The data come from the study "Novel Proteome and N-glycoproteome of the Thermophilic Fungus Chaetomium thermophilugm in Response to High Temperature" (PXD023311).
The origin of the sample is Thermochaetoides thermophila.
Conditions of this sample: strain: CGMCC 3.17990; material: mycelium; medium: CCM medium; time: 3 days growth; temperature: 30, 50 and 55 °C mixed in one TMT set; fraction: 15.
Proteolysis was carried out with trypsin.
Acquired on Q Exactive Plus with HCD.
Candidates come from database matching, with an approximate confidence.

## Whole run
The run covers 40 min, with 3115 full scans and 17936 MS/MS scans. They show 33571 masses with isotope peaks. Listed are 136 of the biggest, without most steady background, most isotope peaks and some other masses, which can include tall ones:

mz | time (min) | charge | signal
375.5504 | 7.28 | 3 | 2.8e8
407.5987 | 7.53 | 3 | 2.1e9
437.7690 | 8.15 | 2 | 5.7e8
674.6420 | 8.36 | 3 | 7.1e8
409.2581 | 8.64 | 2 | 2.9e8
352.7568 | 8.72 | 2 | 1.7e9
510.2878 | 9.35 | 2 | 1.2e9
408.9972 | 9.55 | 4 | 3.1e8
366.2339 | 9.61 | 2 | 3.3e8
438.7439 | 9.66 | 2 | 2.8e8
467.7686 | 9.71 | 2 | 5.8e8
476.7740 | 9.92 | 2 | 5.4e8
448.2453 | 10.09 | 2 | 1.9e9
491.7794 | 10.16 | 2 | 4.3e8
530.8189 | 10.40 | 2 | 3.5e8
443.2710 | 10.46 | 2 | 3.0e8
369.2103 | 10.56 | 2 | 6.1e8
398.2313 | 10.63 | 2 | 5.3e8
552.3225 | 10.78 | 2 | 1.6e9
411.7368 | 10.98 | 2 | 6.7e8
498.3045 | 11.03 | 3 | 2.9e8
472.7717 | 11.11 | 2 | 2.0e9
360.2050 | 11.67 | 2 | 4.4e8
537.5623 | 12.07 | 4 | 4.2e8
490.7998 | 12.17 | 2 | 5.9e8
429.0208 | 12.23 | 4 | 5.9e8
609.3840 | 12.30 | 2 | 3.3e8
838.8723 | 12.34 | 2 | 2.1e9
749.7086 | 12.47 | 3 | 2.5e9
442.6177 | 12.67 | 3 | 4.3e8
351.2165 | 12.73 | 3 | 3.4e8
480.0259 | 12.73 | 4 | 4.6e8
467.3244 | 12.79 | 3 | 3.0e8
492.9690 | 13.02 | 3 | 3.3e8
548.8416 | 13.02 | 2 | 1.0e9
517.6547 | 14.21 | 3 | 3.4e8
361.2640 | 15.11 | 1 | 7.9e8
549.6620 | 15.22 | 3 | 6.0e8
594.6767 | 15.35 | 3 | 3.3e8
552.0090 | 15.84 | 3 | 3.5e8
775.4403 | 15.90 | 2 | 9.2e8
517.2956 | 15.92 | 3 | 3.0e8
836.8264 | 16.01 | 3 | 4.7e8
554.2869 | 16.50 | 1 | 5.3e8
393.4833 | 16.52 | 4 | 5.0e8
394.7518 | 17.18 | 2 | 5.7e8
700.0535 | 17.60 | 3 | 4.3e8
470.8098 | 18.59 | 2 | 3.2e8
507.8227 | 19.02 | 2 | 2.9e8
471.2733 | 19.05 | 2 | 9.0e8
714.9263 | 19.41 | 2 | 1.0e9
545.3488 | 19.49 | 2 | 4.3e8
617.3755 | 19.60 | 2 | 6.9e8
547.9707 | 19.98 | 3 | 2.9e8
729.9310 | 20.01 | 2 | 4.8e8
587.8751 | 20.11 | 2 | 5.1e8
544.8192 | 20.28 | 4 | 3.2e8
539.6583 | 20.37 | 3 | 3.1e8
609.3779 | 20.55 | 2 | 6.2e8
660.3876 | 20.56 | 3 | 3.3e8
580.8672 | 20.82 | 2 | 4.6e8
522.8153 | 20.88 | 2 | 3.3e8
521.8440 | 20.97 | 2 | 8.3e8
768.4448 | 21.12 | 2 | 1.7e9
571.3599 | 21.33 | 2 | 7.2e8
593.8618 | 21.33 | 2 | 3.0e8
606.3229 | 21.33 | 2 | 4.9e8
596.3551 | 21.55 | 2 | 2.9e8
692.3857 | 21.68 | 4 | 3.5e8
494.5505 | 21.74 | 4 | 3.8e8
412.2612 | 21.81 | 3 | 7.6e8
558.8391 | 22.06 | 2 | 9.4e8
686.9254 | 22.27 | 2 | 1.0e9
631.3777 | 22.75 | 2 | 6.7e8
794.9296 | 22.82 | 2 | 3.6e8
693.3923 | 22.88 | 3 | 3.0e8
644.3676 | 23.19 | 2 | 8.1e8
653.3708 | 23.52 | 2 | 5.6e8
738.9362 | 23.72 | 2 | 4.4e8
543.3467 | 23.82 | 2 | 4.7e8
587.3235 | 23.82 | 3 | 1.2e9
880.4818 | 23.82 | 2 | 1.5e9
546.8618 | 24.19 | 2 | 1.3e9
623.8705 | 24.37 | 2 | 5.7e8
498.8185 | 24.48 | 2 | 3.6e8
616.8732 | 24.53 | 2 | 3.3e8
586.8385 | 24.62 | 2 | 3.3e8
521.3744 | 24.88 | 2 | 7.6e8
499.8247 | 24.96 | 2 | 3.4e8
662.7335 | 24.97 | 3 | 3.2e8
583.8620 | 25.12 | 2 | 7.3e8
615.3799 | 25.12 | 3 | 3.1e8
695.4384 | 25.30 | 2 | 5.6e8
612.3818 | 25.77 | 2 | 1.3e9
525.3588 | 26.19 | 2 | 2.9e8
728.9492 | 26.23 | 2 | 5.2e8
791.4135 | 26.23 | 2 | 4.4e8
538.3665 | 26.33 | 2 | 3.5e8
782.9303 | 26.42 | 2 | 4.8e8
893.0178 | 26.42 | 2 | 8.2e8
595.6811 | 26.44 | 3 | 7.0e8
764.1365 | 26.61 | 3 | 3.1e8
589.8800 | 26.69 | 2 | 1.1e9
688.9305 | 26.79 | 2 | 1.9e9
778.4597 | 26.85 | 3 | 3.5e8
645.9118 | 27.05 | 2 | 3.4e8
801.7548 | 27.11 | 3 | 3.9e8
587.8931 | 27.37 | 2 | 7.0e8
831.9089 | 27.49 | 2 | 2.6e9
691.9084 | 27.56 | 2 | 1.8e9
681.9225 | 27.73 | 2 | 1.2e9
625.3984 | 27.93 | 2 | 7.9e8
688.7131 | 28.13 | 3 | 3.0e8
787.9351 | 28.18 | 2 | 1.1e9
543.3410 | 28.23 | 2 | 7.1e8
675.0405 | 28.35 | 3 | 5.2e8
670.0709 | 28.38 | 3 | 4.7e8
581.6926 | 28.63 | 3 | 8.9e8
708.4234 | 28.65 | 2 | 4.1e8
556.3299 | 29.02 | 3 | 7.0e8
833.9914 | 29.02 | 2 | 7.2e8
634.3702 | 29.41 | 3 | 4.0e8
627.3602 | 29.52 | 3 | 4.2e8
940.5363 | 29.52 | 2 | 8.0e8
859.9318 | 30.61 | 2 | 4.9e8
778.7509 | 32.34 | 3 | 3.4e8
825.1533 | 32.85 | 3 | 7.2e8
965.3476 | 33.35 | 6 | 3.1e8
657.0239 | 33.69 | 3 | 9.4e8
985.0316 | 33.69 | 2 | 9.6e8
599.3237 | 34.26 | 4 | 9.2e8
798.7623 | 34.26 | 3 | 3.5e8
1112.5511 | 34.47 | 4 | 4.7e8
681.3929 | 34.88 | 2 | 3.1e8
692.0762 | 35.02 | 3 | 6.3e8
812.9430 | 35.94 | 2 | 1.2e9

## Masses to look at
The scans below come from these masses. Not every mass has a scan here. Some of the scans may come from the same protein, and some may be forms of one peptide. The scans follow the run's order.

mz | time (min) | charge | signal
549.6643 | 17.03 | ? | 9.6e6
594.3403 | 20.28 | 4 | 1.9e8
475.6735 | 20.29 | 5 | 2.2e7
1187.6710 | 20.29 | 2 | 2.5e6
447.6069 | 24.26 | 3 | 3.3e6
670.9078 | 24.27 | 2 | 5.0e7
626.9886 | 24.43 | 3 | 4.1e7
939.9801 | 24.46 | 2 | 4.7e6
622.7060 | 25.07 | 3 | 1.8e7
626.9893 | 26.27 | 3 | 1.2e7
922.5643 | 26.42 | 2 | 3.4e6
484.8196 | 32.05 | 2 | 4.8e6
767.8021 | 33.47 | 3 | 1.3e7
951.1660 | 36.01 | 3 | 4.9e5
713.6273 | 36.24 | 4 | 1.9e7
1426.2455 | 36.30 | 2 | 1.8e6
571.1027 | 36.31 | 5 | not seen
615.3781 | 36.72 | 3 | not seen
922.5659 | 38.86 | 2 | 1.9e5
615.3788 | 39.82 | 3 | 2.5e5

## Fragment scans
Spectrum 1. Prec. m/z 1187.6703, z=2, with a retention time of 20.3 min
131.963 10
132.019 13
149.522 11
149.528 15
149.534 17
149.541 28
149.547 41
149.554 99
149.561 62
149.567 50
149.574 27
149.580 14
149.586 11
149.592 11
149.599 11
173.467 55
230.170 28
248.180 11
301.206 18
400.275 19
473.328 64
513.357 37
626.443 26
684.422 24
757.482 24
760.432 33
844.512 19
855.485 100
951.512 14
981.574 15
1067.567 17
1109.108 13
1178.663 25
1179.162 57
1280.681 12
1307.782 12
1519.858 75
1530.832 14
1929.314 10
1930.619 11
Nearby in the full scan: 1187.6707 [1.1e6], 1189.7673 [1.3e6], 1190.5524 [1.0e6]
Ranked matches:
1) [TMT6plex]-AVILMSHLGRPN[Deamidated]GNPNPK[TMT6plex], 0.99
Source protein: Phosphoglycerate kinase (CTHT_0037370, G0S7X8, Chaetomium thermophilum)
Peak assignments: tag ion at 230.17 | b1 at 301.21 | b2 at 400.28 | y2 at 473.33 | b3 at 513.36 | b4 at 626.44 | y4 at 684.42 | b5 at 757.48 | b12++ at 760.43 | b6 at 844.51 | y6 at 855.49 | b16++ at 951.51 | b7 at 981.57 | y8 at 1067.57 | parent-H2O++ at 1178.66 | parent-NH3++ at 1179.16 | y10 at 1280.68 | b10 at 1307.78 | b12 at 1519.86 | y12 at 1530.83

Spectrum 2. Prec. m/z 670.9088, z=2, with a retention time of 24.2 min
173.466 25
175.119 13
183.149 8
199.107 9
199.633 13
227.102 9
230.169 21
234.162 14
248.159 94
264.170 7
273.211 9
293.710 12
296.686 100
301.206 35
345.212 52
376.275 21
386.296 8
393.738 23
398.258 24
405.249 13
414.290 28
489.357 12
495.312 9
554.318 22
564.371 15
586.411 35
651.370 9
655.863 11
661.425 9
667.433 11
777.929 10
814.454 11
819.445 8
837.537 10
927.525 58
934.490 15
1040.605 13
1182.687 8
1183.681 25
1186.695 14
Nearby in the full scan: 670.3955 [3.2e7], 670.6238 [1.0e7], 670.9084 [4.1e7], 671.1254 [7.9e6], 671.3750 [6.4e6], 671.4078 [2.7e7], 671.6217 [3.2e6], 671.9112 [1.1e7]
Ranked matches:
1) [TMT6plex]-ALPGVVALSER, 0.99
Source protein: Phosphoglycerate kinase (CTHT_0037370, G0S7X8, Chaetomium thermophilum)
Peak assignments: y1 at 175.12 | tag ion at 230.17 | a1 at 273.21 | b1 at 301.21 | a2 at 386.30 | b2 at 414.29 | b5 at 667.43 | b7 at 837.54 | y9 at 927.53 | y10 at 1040.61

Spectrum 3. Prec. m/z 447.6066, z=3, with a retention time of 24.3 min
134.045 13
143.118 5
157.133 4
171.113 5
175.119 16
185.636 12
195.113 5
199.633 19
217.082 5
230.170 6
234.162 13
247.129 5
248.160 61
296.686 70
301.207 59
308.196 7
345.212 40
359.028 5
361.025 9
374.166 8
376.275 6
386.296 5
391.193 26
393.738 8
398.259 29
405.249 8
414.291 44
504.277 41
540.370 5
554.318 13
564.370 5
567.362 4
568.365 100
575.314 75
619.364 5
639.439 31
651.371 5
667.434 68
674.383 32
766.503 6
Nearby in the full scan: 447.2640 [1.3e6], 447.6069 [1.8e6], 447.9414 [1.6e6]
The same neutral mass as scan 2, at another charge and at about the same time. The peaks in common include that scan's b1, b2, b5 and y1.
Ranked matches:
1) [TMT6plex]-ALPGVVALSER, 0.99
Source protein: Phosphoglycerate kinase (CTHT_0037370, G0S7X8, Chaetomium thermophilum)
Peak assignments: internal VA-CO at 143.12 | internal VA at 171.11 | y1 at 175.12 | internal SE at 217.08 | tag ion at 230.17 | b1 at 301.21 | y3-NH3 at 374.17 | a2 at 386.30 | y3 at 391.19 | b2 at 414.29 | y4 at 504.28 | a4 at 540.37 | b4 at 568.37 | y5 at 575.31 | a5 at 639.44 | b5 at 667.43 | y6 at 674.38 | b6 at 766.50

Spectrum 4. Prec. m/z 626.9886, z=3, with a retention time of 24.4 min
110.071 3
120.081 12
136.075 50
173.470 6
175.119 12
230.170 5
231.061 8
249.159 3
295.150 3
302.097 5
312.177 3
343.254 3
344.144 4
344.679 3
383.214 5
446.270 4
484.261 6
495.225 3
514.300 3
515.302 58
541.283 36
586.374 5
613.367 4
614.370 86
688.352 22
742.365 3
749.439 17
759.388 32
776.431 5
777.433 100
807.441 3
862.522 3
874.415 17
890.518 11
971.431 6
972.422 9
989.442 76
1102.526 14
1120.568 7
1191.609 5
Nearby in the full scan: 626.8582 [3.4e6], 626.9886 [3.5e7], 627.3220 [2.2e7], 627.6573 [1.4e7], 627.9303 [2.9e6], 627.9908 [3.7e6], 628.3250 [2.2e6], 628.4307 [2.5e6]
Ranked matches:
1) [TMT6plex]-LGDVYIN[Deamidated]DAFGTAHR, 0.99
Source protein: Phosphoglycerate kinase (CTHT_0037370, G0S7X8, Chaetomium thermophilum)
Peak assignments: immonium H at 110.07 | immonium F at 120.08 | immonium Y at 136.08 | y1 at 175.12 | tag ion at 230.17 | internal N[Deamidated]D at 231.06 | y2-NH3 at 295.15 | internal N[Deamidated]DA at 302.10 | y2 at 312.18 | b1 at 343.25 | internal IN[Deamidated]D at 344.14 | y6++ at 344.68 | y3 at 383.21 | y4 at 484.26 | y9++ at 495.23 | b3 at 515.30 | y5 at 541.28 | a4 at 586.37 | b4 at 614.37 | y6 at 688.35 | y7-NH3 at 742.37 | a5 at 749.44 | y7 at 759.39 | b5 at 777.43 | a6 at 862.52 | y8 at 874.42 | b6 at 890.52 | y9-H2O at 971.43 | y9-NH3 at 972.42 | y9 at 989.44 | y10 at 1102.53 | b8 at 1120.57 | b9 at 1191.61

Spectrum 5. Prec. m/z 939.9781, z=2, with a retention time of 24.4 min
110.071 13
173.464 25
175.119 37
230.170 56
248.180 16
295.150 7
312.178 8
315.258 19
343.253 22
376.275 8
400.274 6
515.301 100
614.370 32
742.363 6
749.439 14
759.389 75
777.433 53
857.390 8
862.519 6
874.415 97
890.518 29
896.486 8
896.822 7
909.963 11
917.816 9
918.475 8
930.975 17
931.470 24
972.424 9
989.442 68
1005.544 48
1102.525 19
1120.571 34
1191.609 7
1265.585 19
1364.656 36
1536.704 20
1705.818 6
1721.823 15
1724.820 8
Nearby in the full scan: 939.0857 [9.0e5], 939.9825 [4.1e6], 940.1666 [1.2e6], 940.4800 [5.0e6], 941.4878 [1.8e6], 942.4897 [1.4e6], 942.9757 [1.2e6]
Same neutral mass as scan 4, at another charge and at about the same time. The peaks in common include that scan's b8, b9, y1, y2, y7, y8, y9 and y10.
Ranked matches:
1) [TMT6plex]-LGDVYIN[Deamidated]DAFGTAHR, 0.99
Source protein: Phosphoglycerate kinase (CTHT_0037370, G0S7X8, Chaetomium thermophilum)
Peak assignments: immonium H at 110.07 | y1 at 175.12 | tag ion at 230.17 | y2-NH3 at 295.15 | y2 at 312.18 | a1 at 315.26 | b1 at 343.25 | b2 at 400.27 | b3 at 515.30 | b4 at 614.37 | y7-NH3 at 742.36 | a5 at 749.44 | y7 at 759.39 | b5 at 777.43 | y8-NH3 at 857.39 | a6 at 862.52 | y8 at 874.42 | b6 at 890.52 | parent-H2O++ at 930.98 | parent-NH3++ at 931.47 | y9-NH3 at 972.42 | y9 at 989.44 | b7 at 1005.54 | y10 at 1102.53 | b8 at 1120.57 | b9 at 1191.61 | y11 at 1265.59 | y12 at 1364.66 | y14 at 1536.70

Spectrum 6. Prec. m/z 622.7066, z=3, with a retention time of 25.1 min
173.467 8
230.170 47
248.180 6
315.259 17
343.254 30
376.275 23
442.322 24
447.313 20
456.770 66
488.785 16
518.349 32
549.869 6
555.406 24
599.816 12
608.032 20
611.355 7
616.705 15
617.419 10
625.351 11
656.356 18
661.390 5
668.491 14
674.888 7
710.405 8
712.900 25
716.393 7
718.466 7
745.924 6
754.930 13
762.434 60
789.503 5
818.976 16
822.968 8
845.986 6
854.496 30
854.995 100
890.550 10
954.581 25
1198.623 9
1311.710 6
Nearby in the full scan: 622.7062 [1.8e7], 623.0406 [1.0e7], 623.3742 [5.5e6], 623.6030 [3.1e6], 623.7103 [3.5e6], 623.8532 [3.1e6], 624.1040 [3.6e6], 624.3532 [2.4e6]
Ranked matches:
1) [TMT6plex]-IVIIGGGDTATVAAK[TMT6plex] and a sodium ion in place of a proton (+21.982 Da), position not fixed by the fragments, 0.90
Source protein: Phosphoglycerate kinase (CTHT_0037370, G0S7X8, Chaetomium thermophilum)
Peak assignments: tag ion at 230.17 | a1 at 315.26 | b1 at 343.25 | y1 at 376.28 | b2 at 442.32 | y2 at 447.31 | y3 at 518.35 | b3 at 555.41 | y11++ at 599.82 | parent-H2O+++ at 616.71 | y4 at 617.42 | y12++ at 656.36 | b4 at 668.49 | y13++ at 712.90 | y5 at 718.47 | y14++ at 762.43 | y6 at 789.50 | y7 at 890.55 | y11 at 1198.62 | y12 at 1311.71

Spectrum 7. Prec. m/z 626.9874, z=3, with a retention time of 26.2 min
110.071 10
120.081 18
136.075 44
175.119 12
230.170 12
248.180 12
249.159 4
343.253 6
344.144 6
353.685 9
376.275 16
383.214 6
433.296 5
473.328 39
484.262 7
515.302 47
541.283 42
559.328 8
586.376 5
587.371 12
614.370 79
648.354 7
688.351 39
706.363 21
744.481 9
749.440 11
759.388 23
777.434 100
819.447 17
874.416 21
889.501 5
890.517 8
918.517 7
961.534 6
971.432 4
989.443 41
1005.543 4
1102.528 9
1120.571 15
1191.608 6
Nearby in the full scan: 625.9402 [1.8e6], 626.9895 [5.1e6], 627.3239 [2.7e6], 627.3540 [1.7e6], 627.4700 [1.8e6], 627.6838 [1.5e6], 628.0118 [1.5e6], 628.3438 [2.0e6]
Same neutral mass as scan 5, in a different charge state, but 2 min later. The peaks in common include that scan's b7, b8, b9, y1, y7, y8, y9 and y10.
Ranked matches:
1) [TMT6plex]-LGDVYIN[Deamidated]DAFGTAHR, 0.99
Source protein: Phosphoglycerate kinase (CTHT_0037370, G0S7X8, Chaetomium thermophilum)
Peak assignments: immonium H at 110.07 | immonium F at 120.08 | immonium Y at 136.08 | y1 at 175.12 | tag ion at 230.17 | b1 at 343.25 | internal IN[Deamidated]D at 344.14 | y3 at 383.21 | y4 at 484.26 | b3 at 515.30 | y5 at 541.28 | a4 at 586.38 | b4 at 614.37 | y6 at 688.35 | a5 at 749.44 | y7 at 759.39 | b5 at 777.43 | y8 at 874.42 | b6 at 890.52 | y9-H2O at 971.43 | y9 at 989.44 | b7 at 1005.54 | y10 at 1102.53 | b8 at 1120.57 | b9 at 1191.61

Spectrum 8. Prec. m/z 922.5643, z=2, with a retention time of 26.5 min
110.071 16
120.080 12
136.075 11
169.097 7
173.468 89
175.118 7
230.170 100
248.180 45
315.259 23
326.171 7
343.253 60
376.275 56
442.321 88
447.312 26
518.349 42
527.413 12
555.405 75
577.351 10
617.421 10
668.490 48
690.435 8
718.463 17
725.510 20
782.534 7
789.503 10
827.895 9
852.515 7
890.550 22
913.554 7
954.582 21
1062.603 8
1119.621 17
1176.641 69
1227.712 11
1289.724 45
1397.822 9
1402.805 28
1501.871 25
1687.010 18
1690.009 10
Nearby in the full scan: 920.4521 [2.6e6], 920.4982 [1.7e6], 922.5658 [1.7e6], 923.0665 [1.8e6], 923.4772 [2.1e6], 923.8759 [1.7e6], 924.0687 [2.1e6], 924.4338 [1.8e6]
Compared with scan 6, this peptide measures about 21.98 Da lighter. The peaks in common include that scan's b4, y1, y2, y3, y4, y5, y6 and y7. Moved by the same mass: that scan's y11 to 1176.64, y12 to 1289.72.
Ranked matches:
1) [TMT6plex]-IVIIGGGDTATVAAK[TMT6plex], 0.99
Source protein: Phosphoglycerate kinase (CTHT_0037370, G0S7X8, Chaetomium thermophilum)
Peak assignments: tag ion at 230.17 | a1 at 315.26 | b1 at 343.25 | y1 at 376.28 | b2 at 442.32 | y2 at 447.31 | y3 at 518.35 | a3 at 527.41 | b3 at 555.41 | y4 at 617.42 | b4 at 668.49 | y5 at 718.46 | b5 at 725.51 | b6 at 782.53 | y6 at 789.50 | y7 at 890.55 | parent-H2O++ at 913.55 | b8 at 954.58 | y9 at 1062.60 | y10 at 1119.62 | y11 at 1176.64 | b11 at 1227.71 | y12 at 1289.72 | b13 at 1397.82 | y13 at 1402.81 | y14 at 1501.87

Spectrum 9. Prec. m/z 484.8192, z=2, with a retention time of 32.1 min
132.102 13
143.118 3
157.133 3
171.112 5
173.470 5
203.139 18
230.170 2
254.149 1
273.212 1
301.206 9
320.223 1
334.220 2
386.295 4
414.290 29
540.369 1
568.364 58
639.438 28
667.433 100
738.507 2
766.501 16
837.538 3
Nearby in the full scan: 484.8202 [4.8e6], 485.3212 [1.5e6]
Against scan 3, the neutral mass is about 372.17 Da lighter. The peaks in common include that scan's b1, b2, b4, b5 and b6. Moved by the same mass: that scan's y4 to 132.10 (y1 here), y5 to 203.14 (y2 here).
Ranked matches:
1) [TMT6plex]-ALPGVVAL, 0.99
Source protein: Phosphoglycerate kinase (CTHT_0037370, G0S7X8, Chaetomium thermophilum)
Peak assignments: y1 at 132.10 | internal VA-CO at 143.12 | internal VA at 171.11 | y2 at 203.14 | tag ion at 230.17 | internal PGV at 254.15 | a1 at 273.21 | b1 at 301.21 | a2 at 386.30 | b2 at 414.29 | a4 at 540.37 | b4 at 568.36 | a5 at 639.44 | b5 at 667.43 | a6 at 738.51 | b6 at 766.50 | b7 at 837.54

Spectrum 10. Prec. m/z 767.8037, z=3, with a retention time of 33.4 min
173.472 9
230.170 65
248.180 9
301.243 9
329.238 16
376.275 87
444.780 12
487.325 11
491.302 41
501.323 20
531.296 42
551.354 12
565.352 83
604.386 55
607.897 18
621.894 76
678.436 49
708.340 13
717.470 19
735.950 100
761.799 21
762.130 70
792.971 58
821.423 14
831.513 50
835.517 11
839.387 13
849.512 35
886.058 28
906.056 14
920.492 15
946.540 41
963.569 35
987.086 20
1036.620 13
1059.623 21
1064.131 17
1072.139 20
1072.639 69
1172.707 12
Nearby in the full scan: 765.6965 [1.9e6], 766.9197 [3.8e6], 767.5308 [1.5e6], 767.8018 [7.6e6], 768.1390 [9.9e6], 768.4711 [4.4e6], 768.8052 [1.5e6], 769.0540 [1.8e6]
Ranked matches:
1) [TMT6plex]-VSDK[TMT6plex]IQLIDNLLDK[TMT6plex], 0.99
Source protein: Phosphoglycerate kinase (CTHT_0037370, G0S7X8, Chaetomium thermophilum)
Peak assignments: tag ion at 230.17 | a1 at 301.24 | b1 at 329.24 | y1 at 376.28 | b4++ at 444.78 | y2 at 491.30 | b5++ at 501.32 | b3 at 531.30 | b6++ at 565.35 | y3 at 604.39 | b7++ at 621.89 | b8++ at 678.44 | y4 at 717.47 | b9++ at 735.95 | parent-H2O+++ at 761.80 | parent-NH3+++ at 762.13 | b10++ at 792.97 | y5 at 831.51 | b11++ at 849.51 | y11++ at 886.06 | b12++ at 906.06 | y6 at 946.54 | b13++ at 963.57 | y13++ at 987.09 | y7 at 1059.62 | y8 at 1172.71

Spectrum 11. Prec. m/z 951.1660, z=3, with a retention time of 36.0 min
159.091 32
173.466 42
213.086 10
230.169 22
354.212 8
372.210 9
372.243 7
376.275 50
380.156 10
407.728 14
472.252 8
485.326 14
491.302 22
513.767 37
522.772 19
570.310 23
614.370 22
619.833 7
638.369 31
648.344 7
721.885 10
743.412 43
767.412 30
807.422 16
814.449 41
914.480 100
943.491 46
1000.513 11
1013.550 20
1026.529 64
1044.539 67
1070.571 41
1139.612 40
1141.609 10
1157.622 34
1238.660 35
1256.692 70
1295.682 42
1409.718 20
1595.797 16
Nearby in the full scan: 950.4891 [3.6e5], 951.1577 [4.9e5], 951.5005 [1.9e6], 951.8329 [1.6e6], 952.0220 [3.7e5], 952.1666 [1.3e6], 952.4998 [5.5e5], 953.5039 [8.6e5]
Ranked matches:
1) [TMT6plex]-AAIEEAETIVWNGPAGVFEFDK[TMT6plex], 0.99
Source protein: Phosphoglycerate kinase (CTHT_0037370, G0S7X8, Chaetomium thermophilum)
Peak assignments: immonium W at 159.09 | tag ion at 230.17 | b2 at 372.24 | y1 at 376.28 | internal PAGVF at 472.25 | b3 at 485.33 | y2 at 491.30 | b4 at 614.37 | y9++ at 619.83 | y3 at 638.37 | y10++ at 648.34 | b5 at 743.41 | y4 at 767.41 | b6 at 814.45 | y5 at 914.48 | b7 at 943.49 | y6 at 1013.55 | b8-H2O at 1026.53 | b8 at 1044.54 | y7 at 1070.57 | b9-H2O at 1139.61 | y8 at 1141.61 | b9 at 1157.62 | y9 at 1238.66 | b10 at 1256.69 | y10 at 1295.68 | y11 at 1409.72 | y12 at 1595.80

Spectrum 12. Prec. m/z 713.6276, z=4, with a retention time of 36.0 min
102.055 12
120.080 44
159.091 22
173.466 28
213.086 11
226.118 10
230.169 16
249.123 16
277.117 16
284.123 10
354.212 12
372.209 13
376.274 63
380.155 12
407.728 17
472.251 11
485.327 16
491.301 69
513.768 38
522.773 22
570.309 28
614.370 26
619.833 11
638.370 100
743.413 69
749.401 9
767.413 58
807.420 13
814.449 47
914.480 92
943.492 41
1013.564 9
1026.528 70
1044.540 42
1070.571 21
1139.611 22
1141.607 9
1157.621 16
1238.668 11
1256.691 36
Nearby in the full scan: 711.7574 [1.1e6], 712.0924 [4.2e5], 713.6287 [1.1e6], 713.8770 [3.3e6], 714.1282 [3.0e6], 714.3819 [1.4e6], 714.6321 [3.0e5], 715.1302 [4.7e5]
Same neutral mass as scan 11, in a different charge state and at about the same time. Recurring here: that scan's y2, y3, y4, y5, y7, y8, y9 and y9++.
Ranked matches:
1) [TMT6plex]-AAIEEAETIVWNGPAGVFEFDK[TMT6plex], 0.99
Source protein: Phosphoglycerate kinase (CTHT_0037370, G0S7X8, Chaetomium thermophilum)
Peak assignments: immonium E at 102.06 | immonium F at 120.08 | immonium W at 159.09 | internal GPA at 226.12 | tag ion at 230.17 | internal FE-CO at 249.12 | internal FE at 277.12 | y1 at 376.27 | b3 at 485.33 | y2 at 491.30 | b4 at 614.37 | y9++ at 619.83 | y3 at 638.37 | b5 at 743.41 | y4-H2O at 749.40 | y4 at 767.41 | b6 at 814.45 | y5 at 914.48 | b7 at 943.49 | b8-H2O at 1026.53 | b8 at 1044.54 | y7 at 1070.57 | b9-H2O at 1139.61 | y8 at 1141.61 | b9 at 1157.62 | y9 at 1238.67 | b10 at 1256.69

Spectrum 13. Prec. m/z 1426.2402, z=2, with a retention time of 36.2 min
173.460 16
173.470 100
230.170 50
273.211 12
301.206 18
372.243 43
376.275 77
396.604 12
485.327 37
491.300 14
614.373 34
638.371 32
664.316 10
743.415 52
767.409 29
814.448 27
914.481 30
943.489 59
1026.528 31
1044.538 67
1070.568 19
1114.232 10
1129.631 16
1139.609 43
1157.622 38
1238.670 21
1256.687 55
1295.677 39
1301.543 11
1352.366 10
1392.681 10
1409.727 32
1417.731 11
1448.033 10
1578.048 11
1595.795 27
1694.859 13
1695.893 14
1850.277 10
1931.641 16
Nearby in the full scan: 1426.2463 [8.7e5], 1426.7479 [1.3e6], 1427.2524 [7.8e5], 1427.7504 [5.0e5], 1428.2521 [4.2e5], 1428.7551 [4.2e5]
The same neutral mass as scan 11, at another charge and at about the same time. Shared peaks include scan 11's y3, y4, y5, y7, y9, y10, y11 and y12.
Ranked matches:
1) [TMT6plex]-AAIEEAETIVWNGPAGVFEFDK[TMT6plex], 0.90
Source protein: Phosphoglycerate kinase (CTHT_0037370, G0S7X8, Chaetomium thermophilum)
Peak assignments: tag ion at 230.17 | a1 at 273.21 | b1 at 301.21 | b2 at 372.24 | y1 at 376.28 | b3 at 485.33 | y2 at 491.30 | b4 at 614.37 | y3 at 638.37 | b5 at 743.42 | y4 at 767.41 | b6 at 814.45 | y5 at 914.48 | b7 at 943.49 | b8-H2O at 1026.53 | b8 at 1044.54 | y7 at 1070.57 | a9 at 1129.63 | b9-H2O at 1139.61 | b9 at 1157.62 | y9 at 1238.67 | b10 at 1256.69 | y10 at 1295.68 | y11-NH3 at 1392.68 | y11 at 1409.73 | parent-NH3++ at 1417.73 | y12 at 1595.80 | y13 at 1694.86

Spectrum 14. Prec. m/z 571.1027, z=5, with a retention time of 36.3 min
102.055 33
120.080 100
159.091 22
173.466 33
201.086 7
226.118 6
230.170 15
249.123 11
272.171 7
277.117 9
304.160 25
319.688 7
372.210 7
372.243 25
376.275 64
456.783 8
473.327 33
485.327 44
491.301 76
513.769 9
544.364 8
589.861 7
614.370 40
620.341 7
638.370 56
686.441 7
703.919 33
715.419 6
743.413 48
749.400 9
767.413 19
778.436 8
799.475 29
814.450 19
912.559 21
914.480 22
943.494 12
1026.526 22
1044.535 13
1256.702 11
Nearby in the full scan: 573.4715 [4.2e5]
Same neutral mass as scan 11, in a different charge state and at about the same time. Recurring here: that scan's b6, b7, b8, y1, y2, y3, y4 and y5.
Ranked matches:
1) [TMT6plex]-AAIEEAETIVWNGPAGVFEFDK[TMT6plex], 0.99
Source protein: Phosphoglycerate kinase (CTHT_0037370, G0S7X8, Chaetomium thermophilum)
Peak assignments: immonium E at 102.06 | immonium F at 120.08 | immonium W at 159.09 | internal EA at 201.09 | internal GPA at 226.12 | tag ion at 230.17 | internal FE-CO at 249.12 | internal FE at 277.12 | y3++ at 319.69 | b2 at 372.24 | y1 at 376.28 | b3 at 485.33 | y2 at 491.30 | b4 at 614.37 | y3 at 638.37 | a5 at 715.42 | b5 at 743.41 | y4-H2O at 749.40 | y4 at 767.41 | b6 at 814.45 | y5 at 914.48 | b7 at 943.49 | b8-H2O at 1026.53 | b8 at 1044.54
Probable second peptide in the scan: [TMT6plex]-IDIIDILAAAPK[TMT6plex] (3+), giving y2 at 473.33 | y3 at 544.36 | y5 at 686.44 | b5 at 799.48 | b6 at 912.56

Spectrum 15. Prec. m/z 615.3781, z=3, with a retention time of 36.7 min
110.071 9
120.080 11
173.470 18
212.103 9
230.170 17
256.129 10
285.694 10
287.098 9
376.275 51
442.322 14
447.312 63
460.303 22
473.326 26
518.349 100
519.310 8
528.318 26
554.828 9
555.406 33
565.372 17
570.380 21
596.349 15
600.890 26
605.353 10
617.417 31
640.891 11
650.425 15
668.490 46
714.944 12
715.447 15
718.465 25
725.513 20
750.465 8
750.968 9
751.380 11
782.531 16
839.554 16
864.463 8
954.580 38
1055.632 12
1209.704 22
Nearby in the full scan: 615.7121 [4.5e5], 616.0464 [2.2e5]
Same neutral mass as scan 8, at another charge, but 10 min later. Recurring here: that scan's b5, b6, b8, y1, y2, y3, y4 and y5.
Ranked matches:
1) [TMT6plex]-IVIIGGGDTATVAAK[TMT6plex], 0.99
Source protein: Phosphoglycerate kinase (CTHT_0037370, G0S7X8, Chaetomium thermophilum)
Peak assignments: tag ion at 230.17 | internal GGGD at 287.10 | y1 at 376.28 | b2 at 442.32 | y2 at 447.31 | y3 at 518.35 | b3 at 555.41 | y4 at 617.42 | b4 at 668.49 | y5 at 718.47 | b5 at 725.51 | b6 at 782.53 | b7 at 839.55 | b8 at 954.58 | b9 at 1055.63 | b11-H2O at 1209.70

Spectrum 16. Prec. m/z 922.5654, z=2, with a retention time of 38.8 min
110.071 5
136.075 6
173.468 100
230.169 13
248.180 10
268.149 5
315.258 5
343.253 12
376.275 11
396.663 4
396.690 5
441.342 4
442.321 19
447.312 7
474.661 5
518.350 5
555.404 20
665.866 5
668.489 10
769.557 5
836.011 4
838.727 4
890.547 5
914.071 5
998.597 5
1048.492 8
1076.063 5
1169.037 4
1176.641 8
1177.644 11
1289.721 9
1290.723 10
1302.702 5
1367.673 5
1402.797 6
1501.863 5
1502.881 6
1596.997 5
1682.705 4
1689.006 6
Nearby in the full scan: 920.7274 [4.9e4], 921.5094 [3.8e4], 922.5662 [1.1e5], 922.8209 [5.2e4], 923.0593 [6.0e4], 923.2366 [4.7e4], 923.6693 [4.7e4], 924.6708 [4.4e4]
Same precursor as scan 8, but 12 min later. Recurring here: scan 8's y1, y2, y3, y7, y11, y12, y13 and y14.
Ranked matches:
1) [TMT6plex]-IVIIGGGDTATVAAK[TMT6plex], 0.99
Source protein: Phosphoglycerate kinase (CTHT_0037370, G0S7X8, Chaetomium thermophilum)
Peak assignments: tag ion at 230.17 | a1 at 315.26 | b1 at 343.25 | y1 at 376.28 | b2 at 442.32 | y2 at 447.31 | y3 at 518.35 | b3 at 555.40 | b4 at 668.49 | y7 at 890.55 | y11 at 1176.64 | y11 isotope at 1177.64 | y12 at 1289.72 | y12 isotope at 1290.72 | y13 at 1402.80 | y14 at 1501.86

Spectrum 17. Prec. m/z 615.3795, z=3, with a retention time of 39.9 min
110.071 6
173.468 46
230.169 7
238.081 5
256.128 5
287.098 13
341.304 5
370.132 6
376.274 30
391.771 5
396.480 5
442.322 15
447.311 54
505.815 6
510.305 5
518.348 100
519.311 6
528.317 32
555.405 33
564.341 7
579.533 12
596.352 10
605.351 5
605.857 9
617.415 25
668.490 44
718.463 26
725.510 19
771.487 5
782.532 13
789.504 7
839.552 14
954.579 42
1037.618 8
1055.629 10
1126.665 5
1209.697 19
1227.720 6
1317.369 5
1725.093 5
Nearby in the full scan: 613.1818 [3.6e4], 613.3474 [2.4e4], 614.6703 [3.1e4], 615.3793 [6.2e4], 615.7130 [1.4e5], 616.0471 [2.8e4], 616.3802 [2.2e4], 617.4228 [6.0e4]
Same neutral mass as scan 16, in a different charge state. The peaks in common include that scan's b2, b3, b4, y1, y2 and y3.
Ranked matches:
1) [TMT6plex]-IVIIGGGDTATVAAK[TMT6plex], 0.99
Source protein: Phosphoglycerate kinase (CTHT_0037370, G0S7X8, Chaetomium thermophilum)
Peak assignments: tag ion at 230.17 | internal GGGD at 287.10 | y1 at 376.27 | b2 at 442.32 | y2 at 447.31 | y3 at 518.35 | b3 at 555.41 | y4 at 617.42 | b4 at 668.49 | y5 at 718.46 | b5 at 725.51 | y6-H2O at 771.49 | b6 at 782.53 | y6 at 789.50 | b7 at 839.55 | b8 at 954.58 | b9-H2O at 1037.62 | b9 at 1055.63 | b10 at 1126.67 | b11-H2O at 1209.70 | b11 at 1227.72

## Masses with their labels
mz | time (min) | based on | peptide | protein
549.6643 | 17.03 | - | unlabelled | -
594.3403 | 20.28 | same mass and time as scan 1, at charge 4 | [TMT6plex]-AVILMSHLGRPN[Deamidated]GNPNPK[TMT6plex] | Phosphoglycerate kinase (G0S7X8)
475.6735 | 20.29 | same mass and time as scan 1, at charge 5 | [TMT6plex]-AVILMSHLGRPN[Deamidated]GNPNPK[TMT6plex] | Phosphoglycerate kinase (G0S7X8)
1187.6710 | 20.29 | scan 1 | [TMT6plex]-AVILMSHLGRPN[Deamidated]GNPNPK[TMT6plex] | Phosphoglycerate kinase (G0S7X8)
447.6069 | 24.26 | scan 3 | [TMT6plex]-ALPGVVALSER | Phosphoglycerate kinase (G0S7X8)
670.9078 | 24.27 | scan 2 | [TMT6plex]-ALPGVVALSER | Phosphoglycerate kinase (G0S7X8)
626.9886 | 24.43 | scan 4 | [TMT6plex]-LGDVYIN[Deamidated]DAFGTAHR | Phosphoglycerate kinase (G0S7X8)
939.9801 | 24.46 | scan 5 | [TMT6plex]-LGDVYIN[Deamidated]DAFGTAHR | Phosphoglycerate kinase (G0S7X8)
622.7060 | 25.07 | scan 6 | [TMT6plex]-IVIIGGGDTATVAAK[TMT6plex] plus a sodium ion in place of a proton (+21.982 Da), site not determined | Phosphoglycerate kinase (G0S7X8)
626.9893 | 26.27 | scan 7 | [TMT6plex]-LGDVYIN[Deamidated]DAFGTAHR | Phosphoglycerate kinase (G0S7X8)
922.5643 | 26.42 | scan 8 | [TMT6plex]-IVIIGGGDTATVAAK[TMT6plex] | Phosphoglycerate kinase (G0S7X8)
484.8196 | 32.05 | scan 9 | [TMT6plex]-ALPGVVAL | Phosphoglycerate kinase (G0S7X8)
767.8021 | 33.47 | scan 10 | [TMT6plex]-VSDK[TMT6plex]IQLIDNLLDK[TMT6plex] | Phosphoglycerate kinase (G0S7X8)
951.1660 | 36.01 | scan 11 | [TMT6plex]-AAIEEAETIVWNGPAGVFEFDK[TMT6plex] | Phosphoglycerate kinase (G0S7X8)
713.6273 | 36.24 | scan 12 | [TMT6plex]-AAIEEAETIVWNGPAGVFEFDK[TMT6plex] | Phosphoglycerate kinase (G0S7X8)
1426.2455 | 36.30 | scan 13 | [TMT6plex]-AAIEEAETIVWNGPAGVFEFDK[TMT6plex] | Phosphoglycerate kinase (G0S7X8)
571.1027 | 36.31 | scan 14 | [TMT6plex]-AAIEEAETIVWNGPAGVFEFDK[TMT6plex] | Phosphoglycerate kinase (G0S7X8)
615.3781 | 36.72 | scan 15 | [TMT6plex]-IVIIGGGDTATVAAK[TMT6plex] | Phosphoglycerate kinase (G0S7X8)
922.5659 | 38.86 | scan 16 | [TMT6plex]-IVIIGGGDTATVAAK[TMT6plex] | Phosphoglycerate kinase (G0S7X8)
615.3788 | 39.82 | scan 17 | [TMT6plex]-IVIIGGGDTATVAAK[TMT6plex] | Phosphoglycerate kinase (G0S7X8)

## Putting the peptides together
- Scans 1, 2, 3, 4, 5, 6, 7, 8, 9, 10, 11, 12, 13, 14, 15, 16 and 17: 7 peptides of Phosphoglycerate kinase (CTHT_0037370, G0S7X8, Chaetomium thermophilum). These scans cover residues 58-75, 157-171, 217-230, 326-347, 368-382 and 407-417 of its 418 residues.